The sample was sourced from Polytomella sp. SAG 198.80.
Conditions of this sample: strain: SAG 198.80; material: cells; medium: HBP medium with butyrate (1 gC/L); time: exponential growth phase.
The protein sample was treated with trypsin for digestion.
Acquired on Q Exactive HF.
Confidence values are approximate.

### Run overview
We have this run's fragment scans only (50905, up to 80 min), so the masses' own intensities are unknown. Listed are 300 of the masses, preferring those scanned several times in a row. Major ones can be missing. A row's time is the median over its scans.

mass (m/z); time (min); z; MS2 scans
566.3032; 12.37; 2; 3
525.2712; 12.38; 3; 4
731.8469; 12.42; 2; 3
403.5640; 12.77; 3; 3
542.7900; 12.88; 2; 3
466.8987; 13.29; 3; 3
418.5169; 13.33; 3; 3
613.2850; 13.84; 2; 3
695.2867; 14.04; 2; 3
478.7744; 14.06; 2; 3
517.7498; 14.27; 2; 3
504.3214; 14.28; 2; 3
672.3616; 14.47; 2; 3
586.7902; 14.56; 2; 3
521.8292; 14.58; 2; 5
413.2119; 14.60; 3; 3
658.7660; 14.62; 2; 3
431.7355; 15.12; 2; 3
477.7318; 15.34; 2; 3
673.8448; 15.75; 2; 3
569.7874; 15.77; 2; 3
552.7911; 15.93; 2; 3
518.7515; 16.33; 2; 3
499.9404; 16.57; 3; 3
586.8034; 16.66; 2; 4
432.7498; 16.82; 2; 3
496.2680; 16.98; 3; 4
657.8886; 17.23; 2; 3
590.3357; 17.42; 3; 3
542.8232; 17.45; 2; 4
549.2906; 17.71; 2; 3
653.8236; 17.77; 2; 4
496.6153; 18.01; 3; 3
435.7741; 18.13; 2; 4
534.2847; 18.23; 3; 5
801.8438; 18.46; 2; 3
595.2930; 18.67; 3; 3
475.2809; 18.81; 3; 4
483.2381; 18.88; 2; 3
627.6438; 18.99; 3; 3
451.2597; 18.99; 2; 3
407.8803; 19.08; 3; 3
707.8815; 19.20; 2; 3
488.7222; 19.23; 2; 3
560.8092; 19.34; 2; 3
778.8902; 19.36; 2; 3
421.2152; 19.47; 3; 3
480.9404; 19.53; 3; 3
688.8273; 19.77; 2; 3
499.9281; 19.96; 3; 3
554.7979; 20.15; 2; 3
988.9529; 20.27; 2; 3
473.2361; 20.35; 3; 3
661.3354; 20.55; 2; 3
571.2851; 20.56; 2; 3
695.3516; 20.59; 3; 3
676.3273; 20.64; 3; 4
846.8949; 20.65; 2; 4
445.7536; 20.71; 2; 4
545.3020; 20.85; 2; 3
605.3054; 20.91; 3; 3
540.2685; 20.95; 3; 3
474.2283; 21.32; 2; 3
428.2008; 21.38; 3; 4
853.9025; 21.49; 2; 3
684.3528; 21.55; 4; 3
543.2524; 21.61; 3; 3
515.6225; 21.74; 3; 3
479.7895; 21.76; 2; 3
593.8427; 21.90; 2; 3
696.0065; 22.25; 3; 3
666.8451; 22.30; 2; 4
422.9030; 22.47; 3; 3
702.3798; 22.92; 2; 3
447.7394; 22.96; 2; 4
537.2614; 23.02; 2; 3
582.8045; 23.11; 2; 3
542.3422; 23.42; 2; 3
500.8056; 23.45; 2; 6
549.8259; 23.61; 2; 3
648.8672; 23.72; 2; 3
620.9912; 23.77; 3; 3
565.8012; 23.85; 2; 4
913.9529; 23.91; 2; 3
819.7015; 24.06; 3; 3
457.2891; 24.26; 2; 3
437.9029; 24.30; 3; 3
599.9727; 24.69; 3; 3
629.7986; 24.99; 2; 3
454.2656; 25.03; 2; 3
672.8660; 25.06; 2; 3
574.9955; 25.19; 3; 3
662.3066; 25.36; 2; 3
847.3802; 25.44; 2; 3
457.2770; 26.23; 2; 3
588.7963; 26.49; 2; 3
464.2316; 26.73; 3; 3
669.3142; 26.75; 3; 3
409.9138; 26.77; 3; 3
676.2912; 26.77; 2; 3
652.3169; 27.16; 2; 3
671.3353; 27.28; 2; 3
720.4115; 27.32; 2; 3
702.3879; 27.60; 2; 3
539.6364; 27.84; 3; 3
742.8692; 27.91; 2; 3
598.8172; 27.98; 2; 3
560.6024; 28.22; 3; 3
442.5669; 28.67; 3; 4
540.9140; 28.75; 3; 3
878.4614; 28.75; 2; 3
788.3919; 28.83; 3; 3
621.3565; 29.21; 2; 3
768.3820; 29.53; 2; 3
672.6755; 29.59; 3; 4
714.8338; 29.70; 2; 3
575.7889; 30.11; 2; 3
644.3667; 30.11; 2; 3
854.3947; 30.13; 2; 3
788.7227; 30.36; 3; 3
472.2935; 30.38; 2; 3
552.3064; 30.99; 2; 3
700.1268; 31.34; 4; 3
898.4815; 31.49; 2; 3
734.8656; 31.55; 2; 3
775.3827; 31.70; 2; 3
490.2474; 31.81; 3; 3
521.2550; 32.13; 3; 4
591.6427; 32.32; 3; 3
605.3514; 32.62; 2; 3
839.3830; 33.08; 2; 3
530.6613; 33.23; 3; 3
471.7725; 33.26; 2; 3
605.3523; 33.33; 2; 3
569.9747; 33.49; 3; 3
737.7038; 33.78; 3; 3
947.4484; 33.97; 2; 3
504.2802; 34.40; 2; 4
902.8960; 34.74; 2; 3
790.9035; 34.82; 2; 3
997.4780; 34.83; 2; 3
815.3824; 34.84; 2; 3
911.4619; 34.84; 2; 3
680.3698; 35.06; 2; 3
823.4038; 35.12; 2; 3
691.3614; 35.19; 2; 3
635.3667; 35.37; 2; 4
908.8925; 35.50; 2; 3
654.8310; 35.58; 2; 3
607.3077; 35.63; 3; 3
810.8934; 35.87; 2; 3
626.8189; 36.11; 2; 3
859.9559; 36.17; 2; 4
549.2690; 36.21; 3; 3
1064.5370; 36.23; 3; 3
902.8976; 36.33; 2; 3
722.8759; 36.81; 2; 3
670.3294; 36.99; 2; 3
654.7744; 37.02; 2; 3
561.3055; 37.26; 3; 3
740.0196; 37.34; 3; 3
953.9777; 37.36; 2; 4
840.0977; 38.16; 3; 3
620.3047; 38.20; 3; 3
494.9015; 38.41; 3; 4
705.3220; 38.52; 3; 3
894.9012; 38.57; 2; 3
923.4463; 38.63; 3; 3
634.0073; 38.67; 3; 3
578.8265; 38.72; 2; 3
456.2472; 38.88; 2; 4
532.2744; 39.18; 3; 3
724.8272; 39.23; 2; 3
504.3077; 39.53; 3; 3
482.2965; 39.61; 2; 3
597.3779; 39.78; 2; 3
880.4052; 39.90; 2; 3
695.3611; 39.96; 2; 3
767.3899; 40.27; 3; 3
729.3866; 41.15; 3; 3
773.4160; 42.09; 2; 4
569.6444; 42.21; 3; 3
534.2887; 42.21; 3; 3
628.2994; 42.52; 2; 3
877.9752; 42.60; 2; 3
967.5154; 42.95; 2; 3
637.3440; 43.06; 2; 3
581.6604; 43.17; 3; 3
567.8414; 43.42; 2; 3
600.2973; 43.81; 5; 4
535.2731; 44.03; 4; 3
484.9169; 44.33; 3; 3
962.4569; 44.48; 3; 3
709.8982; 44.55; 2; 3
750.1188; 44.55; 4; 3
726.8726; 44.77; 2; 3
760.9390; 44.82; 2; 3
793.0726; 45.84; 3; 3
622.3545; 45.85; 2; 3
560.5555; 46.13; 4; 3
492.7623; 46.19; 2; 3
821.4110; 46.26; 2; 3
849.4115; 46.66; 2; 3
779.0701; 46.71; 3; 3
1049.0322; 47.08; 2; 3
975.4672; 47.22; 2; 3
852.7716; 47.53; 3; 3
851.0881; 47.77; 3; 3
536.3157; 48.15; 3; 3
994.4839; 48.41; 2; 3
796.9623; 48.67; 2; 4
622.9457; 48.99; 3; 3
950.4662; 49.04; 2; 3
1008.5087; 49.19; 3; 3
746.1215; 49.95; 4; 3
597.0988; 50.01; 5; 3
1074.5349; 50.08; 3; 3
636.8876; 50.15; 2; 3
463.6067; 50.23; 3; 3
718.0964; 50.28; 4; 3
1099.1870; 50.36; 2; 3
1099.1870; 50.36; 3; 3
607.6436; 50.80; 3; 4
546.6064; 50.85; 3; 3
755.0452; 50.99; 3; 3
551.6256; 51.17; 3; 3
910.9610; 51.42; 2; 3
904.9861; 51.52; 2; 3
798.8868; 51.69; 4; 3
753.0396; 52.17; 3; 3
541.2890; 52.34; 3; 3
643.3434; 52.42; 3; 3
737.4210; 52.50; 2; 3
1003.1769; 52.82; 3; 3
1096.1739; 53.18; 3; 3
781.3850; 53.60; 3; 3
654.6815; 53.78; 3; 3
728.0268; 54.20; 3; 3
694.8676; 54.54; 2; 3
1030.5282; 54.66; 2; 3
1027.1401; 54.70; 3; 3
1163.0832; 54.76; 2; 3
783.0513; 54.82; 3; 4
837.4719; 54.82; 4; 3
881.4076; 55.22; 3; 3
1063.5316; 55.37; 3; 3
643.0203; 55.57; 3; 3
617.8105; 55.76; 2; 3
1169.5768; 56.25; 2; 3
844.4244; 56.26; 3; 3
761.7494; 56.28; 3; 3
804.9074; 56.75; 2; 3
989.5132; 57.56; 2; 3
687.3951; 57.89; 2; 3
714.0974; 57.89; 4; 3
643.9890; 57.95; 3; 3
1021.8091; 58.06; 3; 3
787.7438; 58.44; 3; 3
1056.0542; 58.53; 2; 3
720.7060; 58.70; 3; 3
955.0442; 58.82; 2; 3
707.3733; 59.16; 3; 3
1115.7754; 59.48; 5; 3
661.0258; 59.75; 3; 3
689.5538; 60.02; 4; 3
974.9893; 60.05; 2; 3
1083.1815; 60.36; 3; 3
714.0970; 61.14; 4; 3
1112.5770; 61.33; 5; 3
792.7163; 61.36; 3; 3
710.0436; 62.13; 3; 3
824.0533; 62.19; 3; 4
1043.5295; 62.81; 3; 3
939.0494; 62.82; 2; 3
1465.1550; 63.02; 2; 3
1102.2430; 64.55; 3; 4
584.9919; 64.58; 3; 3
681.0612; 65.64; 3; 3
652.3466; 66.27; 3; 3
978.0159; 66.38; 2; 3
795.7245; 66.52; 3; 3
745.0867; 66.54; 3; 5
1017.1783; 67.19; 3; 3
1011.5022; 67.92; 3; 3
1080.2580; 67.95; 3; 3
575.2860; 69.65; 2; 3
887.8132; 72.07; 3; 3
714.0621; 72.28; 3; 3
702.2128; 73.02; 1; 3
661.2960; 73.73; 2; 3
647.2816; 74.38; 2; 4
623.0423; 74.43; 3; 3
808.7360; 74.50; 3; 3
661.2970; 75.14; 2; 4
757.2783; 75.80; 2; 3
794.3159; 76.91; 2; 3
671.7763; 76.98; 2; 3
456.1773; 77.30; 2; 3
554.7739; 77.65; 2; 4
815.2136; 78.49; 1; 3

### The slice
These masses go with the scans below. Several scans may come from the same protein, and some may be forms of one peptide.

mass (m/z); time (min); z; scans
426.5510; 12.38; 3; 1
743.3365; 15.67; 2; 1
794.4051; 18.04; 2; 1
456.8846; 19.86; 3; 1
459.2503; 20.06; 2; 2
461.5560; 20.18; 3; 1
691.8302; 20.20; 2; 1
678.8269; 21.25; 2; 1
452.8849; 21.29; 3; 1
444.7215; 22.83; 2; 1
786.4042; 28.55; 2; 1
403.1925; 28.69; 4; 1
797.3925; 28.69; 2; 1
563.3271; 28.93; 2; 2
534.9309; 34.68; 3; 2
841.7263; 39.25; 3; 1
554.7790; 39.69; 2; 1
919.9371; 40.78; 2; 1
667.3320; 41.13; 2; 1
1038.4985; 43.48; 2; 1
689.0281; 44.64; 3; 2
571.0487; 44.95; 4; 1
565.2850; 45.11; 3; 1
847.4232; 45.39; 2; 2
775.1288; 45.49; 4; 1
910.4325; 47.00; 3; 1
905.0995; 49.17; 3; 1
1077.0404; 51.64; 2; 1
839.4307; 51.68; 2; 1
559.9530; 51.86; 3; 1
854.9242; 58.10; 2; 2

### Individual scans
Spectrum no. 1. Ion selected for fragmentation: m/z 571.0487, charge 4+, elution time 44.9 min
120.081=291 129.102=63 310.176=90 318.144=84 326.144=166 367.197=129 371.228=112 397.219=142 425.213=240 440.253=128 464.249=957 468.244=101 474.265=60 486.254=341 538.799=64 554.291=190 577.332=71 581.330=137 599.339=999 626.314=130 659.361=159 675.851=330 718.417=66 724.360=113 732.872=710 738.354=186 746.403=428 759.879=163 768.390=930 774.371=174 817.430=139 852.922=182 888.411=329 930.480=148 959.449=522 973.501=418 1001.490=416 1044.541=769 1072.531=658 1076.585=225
Ions assigned: 310.176 (y2 +YK), 367.197 (y3 +G), 464.249 (y4 +P), 577.332 (y5 +L), 626.314 (y10²⁺), 675.851 (y11²⁺ +V), 732.872 (y12²⁺ +N), 768.390 (y13²⁺ +A), 371.228 (b3 +KEL), 486.254 (b4 +D), 599.339 (b5 +L), 746.403 (b6 +F), 852.922 (b14²⁺), 129.102 (y1-H2O), 724.360 (y12-NH3²⁺), 759.879 (y13-NH3²⁺), 468.244 (b4-H2O), 581.330 (b5-H2O), 318.144 (int. PGY), 120.081 (imm F)
Peptide call: KELDLFANVRPC(+57.02)FNLPGYK, probability 99%
From: Isopropylmalate dehydrogenase-like domain-containing protein (PPAR00522_LOCUS17778, A0A7S0VFD1, Polytomella parva)

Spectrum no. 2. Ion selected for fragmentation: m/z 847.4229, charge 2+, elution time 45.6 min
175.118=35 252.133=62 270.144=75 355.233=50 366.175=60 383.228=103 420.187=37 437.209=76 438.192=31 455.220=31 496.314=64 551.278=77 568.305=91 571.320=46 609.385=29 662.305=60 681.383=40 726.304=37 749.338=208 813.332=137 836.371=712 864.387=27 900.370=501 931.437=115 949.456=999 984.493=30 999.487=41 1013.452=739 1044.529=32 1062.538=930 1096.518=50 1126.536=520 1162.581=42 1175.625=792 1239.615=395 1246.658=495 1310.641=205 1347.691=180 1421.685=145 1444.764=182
Ions assigned: 175.118 (y1 +R), 726.304 (y5), 813.332 (y6 +S), 900.370 (y7 +S), 1013.452 (y8 +L), 1126.536 (y9 +L), 1239.615 (y10 +L), 1310.641 (y11 +A), 455.220 (b5), 568.305 (b6 +L), 681.383 (b7 +L), 662.305 (y5-CH4SO), 749.338 (y6-CH4SO), 836.371 (y7-CH4SO), 949.456 (y8-CH4SO), 1062.538 (y9-CH4SO), 1175.625 (y10-CH4SO), 1246.658 (y11-CH4SO), 366.175 (b4-H2O), 437.209 (b5-H2O), 438.192 (b5-NH3), 551.278 (b6-NH3), 252.133 (int. PTA-H2O), 270.144 (int. PTA), 383.228 (int. PTAL)
Peptide call: ANPTALLLSSC(+57.02)MM(+15.99)LR, probability 55%; alternatively ANPTALLLSSC(+57.02)M(+15.99)MLR, probability 40%
Localization is not certain.
From: Isopropylmalate dehydrogenase-like domain-containing protein (PPAR00522_LOCUS17778, A0A7S0VFD1, Polytomella parva)

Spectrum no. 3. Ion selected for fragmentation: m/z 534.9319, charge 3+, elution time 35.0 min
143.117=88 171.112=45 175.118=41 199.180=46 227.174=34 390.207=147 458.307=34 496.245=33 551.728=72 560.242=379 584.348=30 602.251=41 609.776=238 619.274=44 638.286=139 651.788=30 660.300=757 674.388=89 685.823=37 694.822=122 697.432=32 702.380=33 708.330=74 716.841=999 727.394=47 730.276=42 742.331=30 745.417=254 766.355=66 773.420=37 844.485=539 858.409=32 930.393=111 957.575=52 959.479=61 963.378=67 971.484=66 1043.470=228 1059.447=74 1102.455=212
Ions assigned: none
Peptide call: unidentified

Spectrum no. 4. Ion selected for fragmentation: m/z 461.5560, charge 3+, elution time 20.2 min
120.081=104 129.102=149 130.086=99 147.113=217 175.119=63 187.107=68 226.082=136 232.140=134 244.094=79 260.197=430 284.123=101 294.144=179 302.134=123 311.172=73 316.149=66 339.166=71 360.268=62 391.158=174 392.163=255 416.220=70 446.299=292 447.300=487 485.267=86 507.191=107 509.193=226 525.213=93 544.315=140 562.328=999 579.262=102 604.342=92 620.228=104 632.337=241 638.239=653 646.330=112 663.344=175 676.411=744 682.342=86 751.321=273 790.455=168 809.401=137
Ions assigned: 175.119 (y1 +R), 509.193 (y3 +C(+71.04)C(+57.02)), 638.239 (y4 +E), 751.321 (y5 +L), 485.267 (b5), 632.337 (b6 +F), 620.228 (y4-H2O), 604.342 (a6), 244.094 (int. ADG), 120.081 (imm F)
Peptide call: KADGLFLEC(+71.04)C(+57.02)R, probability 90%
From: Isopropylmalate dehydrogenase-like domain-containing protein (PPAR00522_LOCUS17778, A0A7S0VFD1, Polytomella parva)

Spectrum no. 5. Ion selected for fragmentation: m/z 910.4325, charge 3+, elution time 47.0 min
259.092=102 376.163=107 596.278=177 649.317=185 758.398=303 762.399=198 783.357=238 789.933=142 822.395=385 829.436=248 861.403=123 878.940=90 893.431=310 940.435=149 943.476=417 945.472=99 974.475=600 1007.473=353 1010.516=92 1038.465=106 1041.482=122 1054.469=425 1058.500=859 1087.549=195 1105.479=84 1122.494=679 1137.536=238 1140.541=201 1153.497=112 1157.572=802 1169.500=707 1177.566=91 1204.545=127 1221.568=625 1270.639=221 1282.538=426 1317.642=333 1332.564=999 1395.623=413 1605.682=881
Ions assigned: 822.395 (y6), 893.431 (y7 +A), 1007.473 (y8 +N), 1122.494 (y9 +D), 1221.568 (y10 +V), 259.092 (b2 +EE), 1038.465 (b8), 1153.497 (b9 +D), 1282.538 (b10 +E), 1395.623 (b11 +L), 758.398 (y6-CH4SO), 829.436 (y7-CH4SO), 943.476 (y8-CH4SO), 1058.500 (y9-CH4SO), 1105.479 (y9-NH3), 1157.572 (y10-CH4SO), 1204.545 (y10-NH3)
Peptide call: EEYPDIKYDELIVDNAC(+57.02)M(+15.99)QLVR, probability 90%
From: Isopropylmalate dehydrogenase-like domain-containing protein (PPAR00522_LOCUS17778, A0A7S0VFD1, Polytomella parva)

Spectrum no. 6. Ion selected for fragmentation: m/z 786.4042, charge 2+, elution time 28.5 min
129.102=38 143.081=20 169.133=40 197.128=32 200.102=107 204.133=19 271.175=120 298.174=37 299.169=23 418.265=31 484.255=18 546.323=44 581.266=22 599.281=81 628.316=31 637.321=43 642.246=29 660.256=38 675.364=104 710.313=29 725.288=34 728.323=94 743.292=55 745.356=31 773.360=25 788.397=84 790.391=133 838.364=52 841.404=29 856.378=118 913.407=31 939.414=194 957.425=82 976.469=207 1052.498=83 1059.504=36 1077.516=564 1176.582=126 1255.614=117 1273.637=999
Ions assigned: 204.133 (y2 +GK), 418.265 (y4 +TI), 546.323 (y5 +Q), 675.364 (y6 +E), 790.391 (y7 +D), 976.469 (y8 +W), 1077.516 (y9 +T), 1176.582 (y10 +V), 1273.637 (y11 +P), 637.321 (y11²⁺), 143.081 (b2 +AA), 200.102 (b3 +G), 299.169 (b4 +V), 129.102 (y1-H2O), 773.360 (y7-NH3), 1059.504 (y9-H2O), 628.316 (y11-H2O²⁺), 271.175 (a4), 169.133 (int. VP-CO), 197.128 (int. VP), 298.174 (int. PVT), 484.255 (int. PVTW), 599.281 (int. PVTWD), 728.323 (int. PVTWDE)
Peptide call: AAGVPVTWDEQTIGK, probability 99%
From: Isopropylmalate dehydrogenase-like domain-containing protein (PPAR00522_LOCUS17778, A0A7S0VFD1, Polytomella parva)

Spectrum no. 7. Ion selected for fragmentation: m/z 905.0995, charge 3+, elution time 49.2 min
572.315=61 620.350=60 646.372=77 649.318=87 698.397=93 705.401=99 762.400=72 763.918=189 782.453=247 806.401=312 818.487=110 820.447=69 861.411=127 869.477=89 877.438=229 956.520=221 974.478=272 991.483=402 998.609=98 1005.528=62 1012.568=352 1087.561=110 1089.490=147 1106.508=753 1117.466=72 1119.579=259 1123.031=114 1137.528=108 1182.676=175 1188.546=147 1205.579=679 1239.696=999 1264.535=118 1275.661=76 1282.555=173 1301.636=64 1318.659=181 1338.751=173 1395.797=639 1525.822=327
Relative to scan 5, the neutral mass is about 16.00 Da lighter. Shared peaks include scan 5's b10. Moved by the same mass: that scan's y6 to 806.401, y7 to 877.438, y8 to 991.483, y9 to 1106.508, y10 to 1205.579.
Ions assigned: 646.372 (y5), 806.401 (y6 +C(+57.02)), 877.438 (y7 +A), 991.483 (y8 +N), 1106.508 (y9 +D), 1205.579 (y10 +V), 1318.659 (y11 +I), 1282.555 (b10), 1089.490 (y9-NH3), 1188.546 (y10-NH3), 1301.636 (y11-NH3), 1264.535 (b10-H2O)
Peptide call: EEYPDIKYDELIVDNAC(+57.02)MQLVR, probability 90%
From: Isopropylmalate dehydrogenase-like domain-containing protein (PPAR00522_LOCUS17778, A0A7S0VFD1, Polytomella parva)

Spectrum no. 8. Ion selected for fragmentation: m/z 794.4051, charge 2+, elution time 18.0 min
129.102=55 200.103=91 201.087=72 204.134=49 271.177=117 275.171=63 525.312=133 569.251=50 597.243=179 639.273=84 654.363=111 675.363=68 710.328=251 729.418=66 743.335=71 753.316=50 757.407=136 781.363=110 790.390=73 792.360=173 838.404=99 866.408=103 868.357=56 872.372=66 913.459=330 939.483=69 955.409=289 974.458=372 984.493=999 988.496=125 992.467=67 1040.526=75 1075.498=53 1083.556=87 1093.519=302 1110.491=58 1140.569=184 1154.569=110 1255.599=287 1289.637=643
Relative to scan 6, this peptide measures about 16.00 Da heavier. Recurring here: scan 6's b3, y2, y6 and y7. Shifted by that mass: scan 6's y8 to 992.467, y9 to 1093.519, y11 to 1289.637.
Ions assigned: 204.134 (y2 +GK), 675.363 (y6), 790.390 (y7 +D), 992.467 (y8 +W(+15.99)), 1093.519 (y9 +T), 1289.637 (y11 +PV), 200.103 (b3 +AAG), 129.102 (y1-H2O), 974.458 (y8-H2O), 1075.498 (y9-H2O)
Peptide call: AAGVPVTW(+15.99)DEQTIGK, probability 75%
From: Isopropylmalate dehydrogenase-like domain-containing protein (PPAR00522_LOCUS17778, A0A7S0VFD1, Polytomella parva), if the peptide is right

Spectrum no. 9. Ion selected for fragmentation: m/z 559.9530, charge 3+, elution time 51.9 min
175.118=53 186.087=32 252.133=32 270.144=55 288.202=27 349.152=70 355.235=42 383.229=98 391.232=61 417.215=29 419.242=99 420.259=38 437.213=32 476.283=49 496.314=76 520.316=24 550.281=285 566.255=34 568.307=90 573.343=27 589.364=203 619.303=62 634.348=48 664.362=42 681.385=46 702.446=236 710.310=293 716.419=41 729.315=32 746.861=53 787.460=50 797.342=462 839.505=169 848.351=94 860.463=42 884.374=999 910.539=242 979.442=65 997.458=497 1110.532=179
Ions assigned: 175.118 (y1 +R), 288.202 (y2 +L), 419.242 (y3 +M), 550.281 (y4 +M), 710.310 (y5 +C(+57.02)), 797.342 (y6 +S), 884.374 (y7 +S), 997.458 (y8 +L), 1110.532 (y9 +L), 186.087 (b2 +AN), 568.307 (b6), 681.385 (b7 +L), 979.442 (y8-H2O), 437.213 (b5-H2O), 664.362 (b7-NH3), 252.133 (int. PTA-H2O), 270.144 (int. PTA), 383.229 (int. PTAL), 496.314 (int. PTALL)
Peptide call: ANPTALLLSSC(+57.02)MMLR, probability 99%
From: Isopropylmalate dehydrogenase-like domain-containing protein (PPAR00522_LOCUS17778, A0A7S0VFD1, Polytomella parva)

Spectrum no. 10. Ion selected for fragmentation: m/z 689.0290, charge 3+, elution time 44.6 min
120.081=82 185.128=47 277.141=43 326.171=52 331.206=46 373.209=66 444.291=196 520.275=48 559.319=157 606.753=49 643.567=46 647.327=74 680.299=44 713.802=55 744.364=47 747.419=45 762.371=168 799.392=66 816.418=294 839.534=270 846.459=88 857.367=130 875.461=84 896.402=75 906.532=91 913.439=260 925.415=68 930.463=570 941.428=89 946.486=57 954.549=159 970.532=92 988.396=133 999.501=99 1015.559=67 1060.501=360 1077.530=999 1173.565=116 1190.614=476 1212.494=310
Ions assigned: 331.206 (y3 +GVR), 444.291 (y4 +L), 559.319 (y5 +D), 816.418 (y7 +QE), 930.463 (y8 +N), 1077.530 (y9 +F), 1190.614 (y10 +I), 185.128 (b2 +LA), 762.371 (b9), 875.461 (b10 +I), 799.392 (y7-NH3), 913.439 (y8-NH3), 1060.501 (y9-NH3), 744.364 (b9-H2O), 970.532 (b11-H2O), 120.081 (imm F)
Peptide call: LAAAAGYSGIIFNQEDLGVR, probability 90%
From: Arginine biosynthesis protein (A6XGV5, Polytomella parva)

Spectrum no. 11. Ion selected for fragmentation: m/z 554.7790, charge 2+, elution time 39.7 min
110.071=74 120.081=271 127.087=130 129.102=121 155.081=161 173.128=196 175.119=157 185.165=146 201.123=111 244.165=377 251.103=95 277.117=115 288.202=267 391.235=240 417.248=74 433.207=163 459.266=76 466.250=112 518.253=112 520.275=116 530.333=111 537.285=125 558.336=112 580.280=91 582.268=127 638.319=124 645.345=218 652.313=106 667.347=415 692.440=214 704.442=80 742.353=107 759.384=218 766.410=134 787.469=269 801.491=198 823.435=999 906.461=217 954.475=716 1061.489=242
Ions assigned: 244.165 (y2 +PK), 391.235 (y3 +F), 520.275 (y4 +E), 667.347 (y5 +F), 766.410 (y6 +V), 823.435 (y7 +G), 954.475 (y8 +M), 155.081 (b2 +GP), 129.102 (y1-H2O), 127.087 (a2), 277.117 (int. FE), 433.207 (int. GVFE), 120.081 (imm F)
Peptide call: GPMGVFEFPK, probability 99%
From: Phosphoglycerate kinase (A6XGS1, Polytomella parva)

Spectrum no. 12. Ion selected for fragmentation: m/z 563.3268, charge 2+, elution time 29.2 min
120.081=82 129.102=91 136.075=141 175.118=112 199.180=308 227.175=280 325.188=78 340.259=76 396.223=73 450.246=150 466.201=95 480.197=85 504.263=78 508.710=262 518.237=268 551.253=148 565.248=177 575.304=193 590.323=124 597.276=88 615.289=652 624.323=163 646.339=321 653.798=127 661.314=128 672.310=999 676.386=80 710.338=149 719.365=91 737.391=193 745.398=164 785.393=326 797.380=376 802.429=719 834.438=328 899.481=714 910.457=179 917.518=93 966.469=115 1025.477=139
Ions assigned: 504.263 (y4), 575.304 (y5 +A), 646.339 (y6 +A), 745.398 (y7 +V), 802.429 (y8 +G), 899.481 (y9 +P), 450.246 (y9²⁺), 227.175 (b2 +IL), 129.102 (y1-H2O), 785.393 (y8-NH3), 199.180 (a2), 325.188 (int. PGVA), 396.223 (int. PGVAA)
Peptide call: ILPGVAALDEK, probability 99%
From: Phosphoglycerate kinase (A6XGS1, Polytomella parva)
Probable second peptide in the scan: LILIGPPGC(+57.02)GK (2+), giving 340.259 (b3), 518.237 (y5), 615.289 (y6), 672.310 (y7)

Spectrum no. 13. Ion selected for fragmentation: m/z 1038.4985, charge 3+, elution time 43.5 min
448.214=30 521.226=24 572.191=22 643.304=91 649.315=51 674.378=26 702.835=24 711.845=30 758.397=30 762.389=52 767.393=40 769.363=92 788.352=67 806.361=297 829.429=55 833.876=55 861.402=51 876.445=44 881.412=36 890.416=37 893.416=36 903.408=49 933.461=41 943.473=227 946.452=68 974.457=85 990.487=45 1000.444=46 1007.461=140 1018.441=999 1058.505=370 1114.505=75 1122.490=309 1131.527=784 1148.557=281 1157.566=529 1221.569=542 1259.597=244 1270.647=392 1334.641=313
Compared with scan 5, this peptide measures about 384.20 Da heavier. Shared peaks include that scan's y7, y8, y9 and y10. Shifted by that mass: scan 5's b2 to 643.304 (b5 here).
Ions assigned: 893.416 (y7), 1007.461 (y8 +N), 1122.490 (y9 +D), 1221.569 (y10 +V), 1334.641 (y11 +I), 643.304 (b5), 806.361 (b6 +Y), 903.408 (b7 +P), 1018.441 (b8 +D), 1131.527 (b9 +I), 1259.597 (b10 +K), 711.845 (b11²⁺ +Y), 769.363 (b12²⁺ +D), 833.876 (b13²⁺ +E), 890.416 (b14²⁺ +L), 829.429 (y7-CH4SO), 943.473 (y8-CH4SO), 1157.566 (y10-CH4SO), 1270.647 (y11-CH4SO), 788.352 (b6-H2O), 1000.444 (b8-H2O), 1114.505 (b9-NH3), 702.835 (b11-H2O²⁺), 881.412 (b14-H2O²⁺)
Peptide call: EVREEYPDIKYDELIVDNAC(+57.02)M(+15.99)QLVR, probability 99%
From: Isopropylmalate dehydrogenase-like domain-containing protein (PPAR00522_LOCUS17778, A0A7S0VFD1, Polytomella parva)

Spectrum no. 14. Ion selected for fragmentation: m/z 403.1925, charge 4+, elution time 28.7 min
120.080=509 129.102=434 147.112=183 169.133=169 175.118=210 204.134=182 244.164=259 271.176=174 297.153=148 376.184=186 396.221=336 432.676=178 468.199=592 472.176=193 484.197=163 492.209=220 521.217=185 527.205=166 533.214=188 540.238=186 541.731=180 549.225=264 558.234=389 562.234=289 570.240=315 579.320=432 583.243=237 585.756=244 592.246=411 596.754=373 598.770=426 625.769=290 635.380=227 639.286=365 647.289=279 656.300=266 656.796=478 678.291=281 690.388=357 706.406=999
Ions assigned: 147.112 (y1 +K), 204.134 (y2 +G), 558.234 (y9²⁺), 656.300 (y11²⁺ +PV), 396.221 (b5), 129.102 (y1-H2O), 549.225 (y9-H2O²⁺), 598.770 (y10-H2O²⁺), 647.289 (y11-H2O²⁺)
Peptide call: AAGVPVTWDEQTIGK and a calcium ion in place of two protons (+37.947 Da), position not fixed by the fragments, probability 40%
From: Isopropylmalate dehydrogenase-like domain-containing protein (PPAR00522_LOCUS17778, A0A7S0VFD1, Polytomella parva), if the peptide is right

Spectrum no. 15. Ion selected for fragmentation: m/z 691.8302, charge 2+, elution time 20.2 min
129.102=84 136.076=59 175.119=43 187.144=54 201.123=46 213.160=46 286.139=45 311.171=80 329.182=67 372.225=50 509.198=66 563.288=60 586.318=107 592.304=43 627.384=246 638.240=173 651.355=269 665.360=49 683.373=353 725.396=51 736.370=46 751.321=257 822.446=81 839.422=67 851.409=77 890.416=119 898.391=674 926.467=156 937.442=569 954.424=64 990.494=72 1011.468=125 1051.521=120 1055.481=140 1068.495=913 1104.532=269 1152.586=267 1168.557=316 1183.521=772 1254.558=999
Same neutral mass as scan 4, in a different charge state and at about the same time. The peaks in common include that scan's y1, y3, y4 and y5.
Ions assigned: 175.119 (y1 +R), 509.198 (y3 +C(+71.04)C(+57.02)), 638.240 (y4 +E), 751.321 (y5 +L), 898.391 (y6 +F), 1011.468 (y7 +L), 1068.495 (y8 +G), 1183.521 (y9 +D), 1254.558 (y10 +A), 286.139 (int. DGL)
Peptide call: KADGLFLEC(+71.04)C(+57.02)R, probability 90%
From: Isopropylmalate dehydrogenase-like domain-containing protein (PPAR00522_LOCUS17778, A0A7S0VFD1, Polytomella parva)

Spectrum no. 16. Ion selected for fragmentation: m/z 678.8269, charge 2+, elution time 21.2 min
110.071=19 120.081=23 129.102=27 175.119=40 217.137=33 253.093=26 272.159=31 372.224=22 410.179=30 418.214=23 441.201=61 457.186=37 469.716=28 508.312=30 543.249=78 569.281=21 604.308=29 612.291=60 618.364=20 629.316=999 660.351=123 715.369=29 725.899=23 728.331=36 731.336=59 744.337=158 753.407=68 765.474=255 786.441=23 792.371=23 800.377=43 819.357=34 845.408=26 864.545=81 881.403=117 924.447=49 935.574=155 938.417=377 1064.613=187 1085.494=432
Ions assigned: 175.119 (y1 +R), 418.214 (y3 +WG), 629.316 (y5 +PN), 744.337 (y6 +D), 881.403 (y7 +H), 441.201 (y7²⁺), 938.417 (y8 +G), 469.716 (y8²⁺), 1085.494 (y9 +F), 543.249 (y9²⁺), 272.159 (b3 +SAI), 728.331 (b7), 612.291 (y5-NH3), 253.093 (int. HD), 110.071 (imm H), 120.081 (imm F)
Peptide call: SAIFGHDPNWGR, probability 99%
From: Arginine biosynthesis protein (A6XGV5, Polytomella parva)

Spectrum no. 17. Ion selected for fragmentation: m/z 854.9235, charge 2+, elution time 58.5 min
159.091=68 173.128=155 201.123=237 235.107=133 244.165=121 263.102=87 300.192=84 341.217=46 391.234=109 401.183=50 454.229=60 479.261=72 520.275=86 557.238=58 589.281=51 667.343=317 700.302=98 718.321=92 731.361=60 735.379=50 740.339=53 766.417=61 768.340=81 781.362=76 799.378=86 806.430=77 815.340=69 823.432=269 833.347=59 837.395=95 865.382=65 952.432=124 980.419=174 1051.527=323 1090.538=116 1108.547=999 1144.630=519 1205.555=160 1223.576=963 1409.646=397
Compared with scan 11, this peptide measures about 600.29 Da heavier. Shared peaks include that scan's y2, y3, y4, y5, y6 and y7.
Ions assigned: 244.165 (y2 +PK), 391.234 (y3 +F), 520.275 (y4 +E), 667.343 (y5 +F), 766.417 (y6 +V), 823.432 (y7 +G), 1051.527 (y9 +PM), 1108.547 (y10 +G), 1223.576 (y11 +N(+0.98)), 1409.646 (y12 +W), 201.123 (b2 +TV), 300.192 (b3 +V), 1090.538 (y10-H2O), 1205.555 (y11-H2O), 173.128 (a2), 401.183 (int. VWN(+0.98)), 159.091 (imm W)
Peptide call: TVVWN(+0.98)GPMGVFEFPK, probability 99%
From: Phosphoglycerate kinase (A6XGS1, Polytomella parva)

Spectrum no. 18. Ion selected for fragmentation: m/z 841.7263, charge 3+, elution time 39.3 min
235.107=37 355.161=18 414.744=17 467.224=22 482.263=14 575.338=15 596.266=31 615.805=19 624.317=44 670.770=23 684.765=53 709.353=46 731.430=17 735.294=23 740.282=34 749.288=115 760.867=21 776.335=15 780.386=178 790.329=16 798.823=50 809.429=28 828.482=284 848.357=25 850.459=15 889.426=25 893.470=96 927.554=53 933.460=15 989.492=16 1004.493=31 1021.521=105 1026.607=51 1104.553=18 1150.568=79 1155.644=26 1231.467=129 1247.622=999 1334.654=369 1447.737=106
Ions assigned: 575.338 (y5), 731.430 (y7 +GV), 828.482 (y8 +P), 414.744 (y8²⁺), 927.554 (y9 +V), 1026.607 (y10 +V), 1155.644 (y11 +E), 1231.467 (b11), 684.765 (b12²⁺ +H), 749.288 (b13²⁺ +E), 798.823 (b14²⁺ +V), 848.357 (b15²⁺ +V), 740.282 (b13-H2O²⁺), 482.263 (int. PGVVE)
Peptide call: ENTEGEYSGLEHEVVPGVVESLK + a sodium ion in place of a proton (+21.982 Da) (site open), probability 40%
From: Isopropylmalate dehydrogenase-like domain-containing protein (PPAR00522_LOCUS17778, A0A7S0VFD1, Polytomella parva), if the peptide is right

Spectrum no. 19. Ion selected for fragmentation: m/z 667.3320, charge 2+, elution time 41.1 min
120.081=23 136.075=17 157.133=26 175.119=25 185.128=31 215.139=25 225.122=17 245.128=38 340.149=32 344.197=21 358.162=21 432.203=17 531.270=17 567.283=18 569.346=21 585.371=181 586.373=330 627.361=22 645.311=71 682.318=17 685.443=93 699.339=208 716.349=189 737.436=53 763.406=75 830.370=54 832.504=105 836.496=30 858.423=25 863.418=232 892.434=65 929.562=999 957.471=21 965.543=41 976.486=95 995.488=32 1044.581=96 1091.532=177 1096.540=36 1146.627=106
Ions assigned: 432.203 (y3 +RPC(+57.02)), 531.270 (y4 +V), 645.311 (y5 +N), 716.349 (y6 +A), 863.418 (y7 +F), 976.486 (y8 +L), 1091.532 (y9 +D), 358.162 (b3 +ELD), 225.122 (b2-H2O), 340.149 (b3-H2O), 215.139 (a2), 120.081 (imm F)
Peptide call: ELDLFANVRPC(+57.02), probability 99%
From: Isopropylmalate dehydrogenase-like domain-containing protein (PPAR00522_LOCUS17778, A0A7S0VFD1, Polytomella parva)

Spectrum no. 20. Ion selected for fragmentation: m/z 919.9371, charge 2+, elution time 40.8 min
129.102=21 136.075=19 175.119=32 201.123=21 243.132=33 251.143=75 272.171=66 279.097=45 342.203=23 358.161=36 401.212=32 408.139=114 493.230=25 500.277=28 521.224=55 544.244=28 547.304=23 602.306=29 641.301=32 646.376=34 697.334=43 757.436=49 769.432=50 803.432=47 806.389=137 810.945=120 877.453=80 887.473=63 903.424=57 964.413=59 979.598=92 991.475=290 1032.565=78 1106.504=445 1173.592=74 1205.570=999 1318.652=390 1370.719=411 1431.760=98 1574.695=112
Compared with scan 7, the neutral mass is about 874.42 Da lighter. Recurring here: that scan's y5, y6, y7, y8, y9, y10 and y11. Shifted by that mass: scan 7's b10 to 408.139 (b3 here).
Ions assigned: 175.119 (y1 +R), 646.376 (y5), 806.389 (y6 +C(+57.02)), 877.453 (y7 +A), 991.475 (y8 +N), 1106.504 (y9 +D), 1205.570 (y10 +V), 1318.652 (y11 +I), 1431.760 (y12 +L), 279.097 (b2 +YD), 408.139 (b3 +E), 521.224 (b4 +L), 493.230 (a4), 243.132 (int. EL), 358.161 (int. DEL), 136.075 (imm Y)
Peptide call: YDELIVDNAC(+57.02)MQLVR, probability 99%
From: Isopropylmalate dehydrogenase-like domain-containing protein (PPAR00522_LOCUS17778, A0A7S0VFD1, Polytomella parva)

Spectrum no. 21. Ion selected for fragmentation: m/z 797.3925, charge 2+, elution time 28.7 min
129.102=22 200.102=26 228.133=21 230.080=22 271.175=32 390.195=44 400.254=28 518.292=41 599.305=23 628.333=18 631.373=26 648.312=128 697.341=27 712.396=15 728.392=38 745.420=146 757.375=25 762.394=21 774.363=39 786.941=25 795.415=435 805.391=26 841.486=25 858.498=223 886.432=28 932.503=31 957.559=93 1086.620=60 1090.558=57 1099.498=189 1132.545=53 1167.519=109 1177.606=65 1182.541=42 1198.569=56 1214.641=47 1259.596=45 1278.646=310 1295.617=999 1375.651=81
Ions assigned: 697.341 (y6), 1099.498 (y9 +TWD), 1198.569 (y10 +V), 1295.617 (y11 +P), 648.312 (y11²⁺), 200.102 (b3 +AAG), 129.102 (y1-H2O), 400.254 (y4-H2O), 228.133 (int. AGV)
Peptide call: AAGVPVTWDEQTIGK, carrying a sodium ion in place of a proton (+21.982 Da) at an undetermined site, probability 40%
From: Isopropylmalate dehydrogenase-like domain-containing protein (PPAR00522_LOCUS17778, A0A7S0VFD1, Polytomella parva), if the peptide is right

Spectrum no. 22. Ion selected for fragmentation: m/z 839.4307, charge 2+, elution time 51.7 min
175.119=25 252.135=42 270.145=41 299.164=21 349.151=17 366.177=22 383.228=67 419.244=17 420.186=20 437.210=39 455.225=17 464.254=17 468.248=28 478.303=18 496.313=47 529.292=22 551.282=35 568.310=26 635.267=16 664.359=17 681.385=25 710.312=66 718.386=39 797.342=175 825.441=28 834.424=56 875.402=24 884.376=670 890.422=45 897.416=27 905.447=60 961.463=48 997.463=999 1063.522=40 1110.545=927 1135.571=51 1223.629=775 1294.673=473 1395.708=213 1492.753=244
Same neutral mass as scan 9, at another charge and at about the same time. The peaks in common include scan 9's b7, y1, y3, y5, y6, y7, y8 and y9.
Ions assigned: 175.119 (y1 +R), 419.244 (y3 +ML), 710.312 (y5 +C(+57.02)M), 797.342 (y6 +S), 884.376 (y7 +S), 997.463 (y8 +L), 1110.545 (y9 +L), 1223.629 (y10 +L), 1294.673 (y11 +A), 1395.708 (y12 +T), 1492.753 (y13 +P), 455.225 (b5), 568.310 (b6 +L), 681.385 (b7 +L), 366.177 (b4-H2O), 437.210 (b5-H2O), 551.282 (b6-NH3), 664.359 (b7-NH3), 252.135 (int. PTA-H2O), 270.145 (int. PTA), 383.228 (int. PTAL), 496.313 (int. PTALL)
Peptide call: ANPTALLLSSC(+57.02)MMLR, probability 99%
From: Isopropylmalate dehydrogenase-like domain-containing protein (PPAR00522_LOCUS17778, A0A7S0VFD1, Polytomella parva)

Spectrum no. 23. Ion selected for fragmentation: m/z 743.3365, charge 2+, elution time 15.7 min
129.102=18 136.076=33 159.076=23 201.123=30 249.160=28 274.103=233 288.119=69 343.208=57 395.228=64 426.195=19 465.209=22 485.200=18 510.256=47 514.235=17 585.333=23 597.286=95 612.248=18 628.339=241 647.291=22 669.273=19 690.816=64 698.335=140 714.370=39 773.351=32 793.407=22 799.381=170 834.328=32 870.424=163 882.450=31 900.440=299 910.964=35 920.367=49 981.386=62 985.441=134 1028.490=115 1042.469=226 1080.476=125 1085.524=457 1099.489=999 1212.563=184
Ions assigned: 395.228 (y3 +FTK), 510.256 (y4 +D), 597.286 (y5 +S), 698.335 (y6 +T), 799.381 (y7 +T), 870.424 (y8 +A), 985.441 (y9 +N(+0.98)), 1042.469 (y10 +G), 1099.489 (y11 +G), 1212.563 (y12 +L), 159.076 (b2 +TG), 274.103 (b3 +D), 129.102 (y1-H2O), 426.195 (b5-H2O), 288.119 (int. N(+0.98)AT)
Peptide call: TGDLGGN(+0.98)ATTSDFTK, probability 99%
From: Isopropylmalate dehydrogenase-like domain-containing protein (PPAR00522_LOCUS17778, A0A7S0VFD1, Polytomella parva)

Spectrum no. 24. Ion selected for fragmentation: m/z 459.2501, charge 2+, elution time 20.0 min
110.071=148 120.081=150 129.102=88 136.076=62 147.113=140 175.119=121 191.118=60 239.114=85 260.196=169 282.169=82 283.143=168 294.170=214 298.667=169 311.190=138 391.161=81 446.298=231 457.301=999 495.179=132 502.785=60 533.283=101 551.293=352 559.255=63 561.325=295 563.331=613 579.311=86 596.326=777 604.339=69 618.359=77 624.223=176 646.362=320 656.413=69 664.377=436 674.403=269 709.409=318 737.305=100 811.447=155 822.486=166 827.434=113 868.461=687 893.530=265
Ions assigned: 147.113 (y1 +K), 260.196 (y2 +L), 446.298 (y4 +SV), 561.325 (y5 +D), 674.403 (y6 +L), 129.102 (y1-H2O)
Peptide call: ENLDSVLK, probability 90%
From: Isopropylmalate dehydrogenase-like domain-containing protein (PPAR00522_LOCUS17778, A0A7S0VFD1, Polytomella parva)

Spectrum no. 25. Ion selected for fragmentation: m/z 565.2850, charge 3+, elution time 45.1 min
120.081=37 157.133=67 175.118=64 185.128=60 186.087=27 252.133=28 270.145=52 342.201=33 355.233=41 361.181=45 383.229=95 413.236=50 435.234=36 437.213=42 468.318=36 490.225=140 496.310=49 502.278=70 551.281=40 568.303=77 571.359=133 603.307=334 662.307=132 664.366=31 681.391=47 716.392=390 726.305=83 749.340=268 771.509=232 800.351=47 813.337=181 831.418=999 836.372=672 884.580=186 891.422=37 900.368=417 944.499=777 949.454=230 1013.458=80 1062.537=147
Relative to scan 22, the neutral mass is about 15.99 Da heavier. The peaks in common include scan 22's b6, b7 and y1. Shifted by that mass: scan 22's y3 to 435.234, y5 to 726.305, y6 to 813.337, y7 to 900.368, y8 to 1013.458.
Ions assigned: 175.118 (y1 +R), 435.234 (y3 +M(+15.99)L), 726.305 (y5 +C(+57.02)M), 813.337 (y6 +S), 900.368 (y7 +S), 1013.458 (y8 +L), 186.087 (b2 +AN), 568.303 (b6), 681.391 (b7 +L), 502.278 (y4-CH4SO), 662.307 (y5-CH4SO), 749.340 (y6-CH4SO), 836.372 (y7-CH4SO), 949.454 (y8-CH4SO), 1062.537 (y9-CH4SO), 437.213 (b5-H2O), 551.281 (b6-NH3), 664.366 (b7-NH3)
Peptide call: ANPTALLLSSC(+57.02)MM(+15.99)LR, probability 90%; alternatively ANPTALLLSSC(+57.02)M(+15.99)MLR, probability 10%
Localization is not certain.
From: Isopropylmalate dehydrogenase-like domain-containing protein (PPAR00522_LOCUS17778, A0A7S0VFD1, Polytomella parva)

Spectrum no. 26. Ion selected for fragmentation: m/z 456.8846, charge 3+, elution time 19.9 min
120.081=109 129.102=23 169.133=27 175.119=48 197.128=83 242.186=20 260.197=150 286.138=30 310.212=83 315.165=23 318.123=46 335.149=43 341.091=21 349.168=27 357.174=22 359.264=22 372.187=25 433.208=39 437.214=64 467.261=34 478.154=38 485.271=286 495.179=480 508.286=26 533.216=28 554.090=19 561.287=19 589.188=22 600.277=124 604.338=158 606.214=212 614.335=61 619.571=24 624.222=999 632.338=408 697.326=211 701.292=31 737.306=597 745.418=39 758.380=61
Against scan 15, this peptide measures about 14.01 Da lighter. The peaks in common include scan 15's y1. Shifted by that mass: scan 15's y3 to 495.179, y4 to 624.222, y5 to 737.306.
Ions assigned: 175.119 (y1 +R), 335.149 (y2 +C(+57.02)), 495.179 (y3 +C(+57.02)), 624.222 (y4 +E), 737.306 (y5 +L), 315.165 (b3 +KAD), 372.187 (b4 +G), 485.271 (b5 +L), 632.338 (b6 +F), 745.418 (b7 +L), 318.123 (y2-NH3), 478.154 (y3-NH3), 606.214 (y4-H2O), 467.261 (b5-H2O), 614.335 (b6-H2O), 286.138 (int. DGL), 357.174 (int. ADGL), 433.208 (int. DGLF), 120.081 (imm F)
Peptide call: KADGLFLEC(+57.02)C(+57.02)R, probability 99%
From: Isopropylmalate dehydrogenase-like domain-containing protein (PPAR00522_LOCUS17778, A0A7S0VFD1, Polytomella parva)

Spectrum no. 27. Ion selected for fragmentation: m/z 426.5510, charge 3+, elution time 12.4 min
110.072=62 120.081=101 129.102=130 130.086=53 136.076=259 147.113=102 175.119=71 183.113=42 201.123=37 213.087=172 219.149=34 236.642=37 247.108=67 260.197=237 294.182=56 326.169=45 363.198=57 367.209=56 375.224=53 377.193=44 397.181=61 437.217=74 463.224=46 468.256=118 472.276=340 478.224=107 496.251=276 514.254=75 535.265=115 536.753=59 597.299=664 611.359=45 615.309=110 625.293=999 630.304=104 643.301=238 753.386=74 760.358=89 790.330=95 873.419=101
Ions assigned: 147.113 (y1 +K), 260.197 (y2 +I), 375.224 (y3 +D), 472.276 (y4 +P), 236.642 (y4²⁺), 643.301 (b5), 129.102 (y1-H2O), 130.086 (y1-NH3), 367.209 (b3-H2O), 496.251 (b4-H2O), 625.293 (b5-H2O), 201.123 (a2), 615.309 (a5), 213.087 (int. PD), 326.169 (int. PDI), 136.076 (imm Y)
Peptide call: EVREEYPDIK, probability 99%
From: Isopropylmalate dehydrogenase-like domain-containing protein (PPAR00522_LOCUS17778, A0A7S0VFD1, Polytomella parva)

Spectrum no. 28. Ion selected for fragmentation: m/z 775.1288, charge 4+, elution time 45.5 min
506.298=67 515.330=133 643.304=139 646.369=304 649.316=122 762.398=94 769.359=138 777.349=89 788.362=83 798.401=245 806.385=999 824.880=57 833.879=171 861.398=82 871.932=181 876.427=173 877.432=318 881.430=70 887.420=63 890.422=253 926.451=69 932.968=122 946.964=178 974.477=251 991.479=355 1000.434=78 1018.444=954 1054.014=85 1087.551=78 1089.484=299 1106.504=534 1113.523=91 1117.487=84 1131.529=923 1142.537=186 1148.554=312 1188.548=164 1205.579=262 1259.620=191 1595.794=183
Relative to scan 13, the neutral mass is about 15.99 Da lighter. The peaks in common include scan 13's b5, b8, b9, b10, b12²⁺, b13²⁺ and b14²⁺. Shifted by that mass: that scan's y7 to 877.432, y8 to 991.479, y9 to 1106.504, y10 to 1205.579.
Ions assigned: 515.330 (y4), 646.369 (y5 +M), 877.432 (y7 +AC(+57.02)), 991.479 (y8 +N), 1106.504 (y9 +D), 1205.579 (y10 +V), 643.304 (b5), 1018.444 (b8 +YPD), 1131.529 (b9 +I), 1259.620 (b10 +K), 769.359 (b12²⁺ +YD), 833.879 (b13²⁺ +E), 890.422 (b14²⁺ +L), 946.964 (b15²⁺ +I), 1054.014 (b17²⁺ +VD), 1089.484 (y9-NH3), 1188.548 (y10-NH3), 788.362 (b6-H2O), 1000.434 (b8-H2O), 1113.523 (b9-H2O), 824.880 (b13-H2O²⁺)
Peptide call: EVREEYPDIKYDELIVDNAC(+57.02)MQLVR, probability 99%
From: Isopropylmalate dehydrogenase-like domain-containing protein (PPAR00522_LOCUS17778, A0A7S0VFD1, Polytomella parva)

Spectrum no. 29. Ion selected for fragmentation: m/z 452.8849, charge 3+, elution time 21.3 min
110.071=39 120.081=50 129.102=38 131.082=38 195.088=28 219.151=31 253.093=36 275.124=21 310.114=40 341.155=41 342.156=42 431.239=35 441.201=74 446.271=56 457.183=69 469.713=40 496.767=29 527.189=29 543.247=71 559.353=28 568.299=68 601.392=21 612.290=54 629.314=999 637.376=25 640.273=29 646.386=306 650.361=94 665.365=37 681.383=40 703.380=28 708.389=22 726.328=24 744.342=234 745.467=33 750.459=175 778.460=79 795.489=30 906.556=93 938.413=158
Same neutral mass as scan 16, at another charge and at about the same time. Shared peaks include scan 16's y5, y6, y7²⁺, y8, y8²⁺ and y9²⁺.
Ions assigned: 629.314 (y5), 744.342 (y6 +D), 441.201 (y7²⁺ +H), 938.413 (y8 +G), 469.713 (y8²⁺), 543.247 (y9²⁺ +F), 612.290 (y5-NH3), 726.328 (y6-H2O), 131.082 (a2), 195.088 (int. GH), 253.093 (int. HD), 310.114 (int. GHD), 342.156 (int. FGH), 457.183 (int. FGHD), 110.071 (imm H), 120.081 (imm F)
Peptide call: SAIFGHDPNWGR, probability 90%
From: Arginine biosynthesis protein (A6XGV5, Polytomella parva)

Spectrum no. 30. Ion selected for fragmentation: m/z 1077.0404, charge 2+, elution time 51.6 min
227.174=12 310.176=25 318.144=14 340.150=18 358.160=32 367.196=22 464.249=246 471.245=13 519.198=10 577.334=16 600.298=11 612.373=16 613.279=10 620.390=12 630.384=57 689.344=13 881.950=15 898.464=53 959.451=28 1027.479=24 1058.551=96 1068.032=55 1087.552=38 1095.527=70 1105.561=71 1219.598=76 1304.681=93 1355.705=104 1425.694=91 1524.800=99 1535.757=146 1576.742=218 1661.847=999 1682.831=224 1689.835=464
Against scan 1, the neutral mass is about 128.10 Da lighter. The peaks in common include scan 1's y2, y3, y4 and y5. Moved by the same mass: scan 1's b4 to 358.160 (b3 here), b5 to 471.245 (b4 here).
Ions assigned: 310.176 (y2 +YK), 367.196 (y3 +G), 464.249 (y4 +P), 577.334 (y5 +L), 1095.527 (y9), 1535.757 (y13), 1682.831 (y14 +F), 898.464 (y15²⁺ +L), 358.160 (b3 +ELD), 471.245 (b4 +L), 689.344 (b6 +FA), 1058.551 (b9 +NVR), 1576.742 (b13), 1689.835 (b14 +L), 340.150 (b3-H2O), 600.298 (b5-H2O), 1661.847 (a14), 1068.032 (p-H2O²⁺), 318.144 (int. PGY), 519.198 (int. PC(+57.02)FN)
Peptide call: ELDLFANVRPC(+57.02)FNLPGYK, probability 99%
From: Isopropylmalate dehydrogenase-like domain-containing protein (PPAR00522_LOCUS17778, A0A7S0VFD1, Polytomella parva)

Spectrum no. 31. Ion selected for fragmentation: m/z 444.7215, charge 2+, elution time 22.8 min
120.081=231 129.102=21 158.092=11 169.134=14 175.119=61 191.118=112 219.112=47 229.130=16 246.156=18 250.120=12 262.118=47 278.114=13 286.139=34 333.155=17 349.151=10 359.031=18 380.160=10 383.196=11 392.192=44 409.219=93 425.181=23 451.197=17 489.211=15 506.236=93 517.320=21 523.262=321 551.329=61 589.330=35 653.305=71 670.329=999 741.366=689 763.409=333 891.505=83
Ions assigned: 175.119 (y1 +R), 246.156 (y2 +A), 409.219 (y3 +Y), 523.262 (y4 +N), 670.329 (y5 +F), 741.366 (y6 +A), 219.112 (b2 +FA), 158.092 (y1-NH3), 229.130 (y2-NH3), 392.192 (y3-NH3), 506.236 (y4-NH3), 653.305 (y5-NH3), 191.118 (a2), 250.120 (int. NY-CO), 262.118 (int. FN), 278.114 (int. NY), 333.155 (int. AFN), 349.151 (int. NYA), 425.181 (int. FNY), 120.081 (imm F)
Peptide call: FAFNYAR, probability 99%
From: Isopropylmalate dehydrogenase-like domain-containing protein (PPAR00522_LOCUS17778, A0A7S0VFD1, Polytomella parva)

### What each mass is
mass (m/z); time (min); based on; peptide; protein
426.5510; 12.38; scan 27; EVREEYPDIK; Isopropylmalate dehydrogenase-like domain-containing protein (A0A7S0VFD1)
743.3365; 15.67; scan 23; TGDLGGN(+0.98)ATTSDFTK; Isopropylmalate dehydrogenase-like domain-containing protein (A0A7S0VFD1)
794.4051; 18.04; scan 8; AAGVPVTW(+15.99)DEQTIGK (uncertain); Isopropylmalate dehydrogenase-like domain-containing protein (A0A7S0VFD1), if the peptide is right
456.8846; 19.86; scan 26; KADGLFLEC(+57.02)C(+57.02)R; Isopropylmalate dehydrogenase-like domain-containing protein (A0A7S0VFD1)
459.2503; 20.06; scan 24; ENLDSVLK; Isopropylmalate dehydrogenase-like domain-containing protein (A0A7S0VFD1)
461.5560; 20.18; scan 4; KADGLFLEC(+71.04)C(+57.02)R; Isopropylmalate dehydrogenase-like domain-containing protein (A0A7S0VFD1)
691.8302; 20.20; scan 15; KADGLFLEC(+71.04)C(+57.02)R; Isopropylmalate dehydrogenase-like domain-containing protein (A0A7S0VFD1)
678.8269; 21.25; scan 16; SAIFGHDPNWGR; Arginine biosynthesis protein (A6XGV5)
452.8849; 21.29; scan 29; SAIFGHDPNWGR; Arginine biosynthesis protein (A6XGV5)
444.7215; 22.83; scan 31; FAFNYAR; Isopropylmalate dehydrogenase-like domain-containing protein (A0A7S0VFD1)
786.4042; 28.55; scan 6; AAGVPVTWDEQTIGK; Isopropylmalate dehydrogenase-like domain-containing protein (A0A7S0VFD1)
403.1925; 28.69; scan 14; AAGVPVTWDEQTIGK with a calcium ion in place of two protons (+37.947 Da); the site is not settled (only a guess); Isopropylmalate dehydrogenase-like domain-containing protein (A0A7S0VFD1), if the peptide is right
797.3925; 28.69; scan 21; AAGVPVTWDEQTIGK plus a sodium ion in place of a proton (+21.982 Da), site not determined (only a guess); Isopropylmalate dehydrogenase-like domain-containing protein (A0A7S0VFD1), if the peptide is right
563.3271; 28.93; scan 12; ILPGVAALDEK; Phosphoglycerate kinase (A6XGS1)
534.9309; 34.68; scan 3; unknown; -
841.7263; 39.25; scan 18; ENTEGEYSGLEHEVVPGVVESLK and a sodium ion in place of a proton (+21.982 Da), position not fixed by the fragments (only a guess); Isopropylmalate dehydrogenase-like domain-containing protein (A0A7S0VFD1), if the peptide is right
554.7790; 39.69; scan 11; GPMGVFEFPK; Phosphoglycerate kinase (A6XGS1)
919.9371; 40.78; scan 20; YDELIVDNAC(+57.02)MQLVR; Isopropylmalate dehydrogenase-like domain-containing protein (A0A7S0VFD1)
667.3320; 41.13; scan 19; ELDLFANVRPC(+57.02); Isopropylmalate dehydrogenase-like domain-containing protein (A0A7S0VFD1)
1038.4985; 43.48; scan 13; EVREEYPDIKYDELIVDNAC(+57.02)M(+15.99)QLVR; Isopropylmalate dehydrogenase-like domain-containing protein (A0A7S0VFD1)
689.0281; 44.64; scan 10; LAAAAGYSGIIFNQEDLGVR; Arginine biosynthesis protein (A6XGV5)
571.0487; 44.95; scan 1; KELDLFANVRPC(+57.02)FNLPGYK; Isopropylmalate dehydrogenase-like domain-containing protein (A0A7S0VFD1)
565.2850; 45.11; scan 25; ANPTALLLSSC(+57.02)MM(+15.99)LR (site uncertain); Isopropylmalate dehydrogenase-like domain-containing protein (A0A7S0VFD1)
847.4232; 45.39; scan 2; ANPTALLLSSC(+57.02)MM(+15.99)LR (site uncertain); Isopropylmalate dehydrogenase-like domain-containing protein (A0A7S0VFD1)
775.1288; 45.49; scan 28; EVREEYPDIKYDELIVDNAC(+57.02)MQLVR; Isopropylmalate dehydrogenase-like domain-containing protein (A0A7S0VFD1)
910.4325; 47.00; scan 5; EEYPDIKYDELIVDNAC(+57.02)M(+15.99)QLVR; Isopropylmalate dehydrogenase-like domain-containing protein (A0A7S0VFD1)
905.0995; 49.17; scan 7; EEYPDIKYDELIVDNAC(+57.02)MQLVR; Isopropylmalate dehydrogenase-like domain-containing protein (A0A7S0VFD1)
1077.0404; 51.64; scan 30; ELDLFANVRPC(+57.02)FNLPGYK; Isopropylmalate dehydrogenase-like domain-containing protein (A0A7S0VFD1)
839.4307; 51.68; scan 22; ANPTALLLSSC(+57.02)MMLR; Isopropylmalate dehydrogenase-like domain-containing protein (A0A7S0VFD1)
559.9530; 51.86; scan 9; ANPTALLLSSC(+57.02)MMLR; Isopropylmalate dehydrogenase-like domain-containing protein (A0A7S0VFD1)
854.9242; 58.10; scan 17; TVVWN(+0.98)GPMGVFEFPK; Phosphoglycerate kinase (A6XGS1)

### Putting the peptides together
- Scans 1, 2, 4, 5, 6, 7, 9, 13, 15, 19, 20, 22, 23, 24, 25, 26, 27, 28, 30 and 31: 13 peptides of Isopropylmalate dehydrogenase-like domain-containing protein (PPAR00522_LOCUS17778, A0A7S0VFD1, Polytomella parva). These scans cover residues 53-67, 80-87, 113-131, 179-185, 203-238, 299-313 and 339-353 of its 359 residues. Scans 8, 14, 18 and 21 may belong here too.
- Scans 10, 16 and 29: 2 peptides of Arginine biosynthesis protein (A6XGV5, Polytomella parva). These scans cover residues 130-161 of its 218 residues.
- Scans 11, 12 and 17: 3 peptides of Phosphoglycerate kinase (A6XGS1, Polytomella parva). These scans cover residues 69-83 and 143-153 of its 153 residues.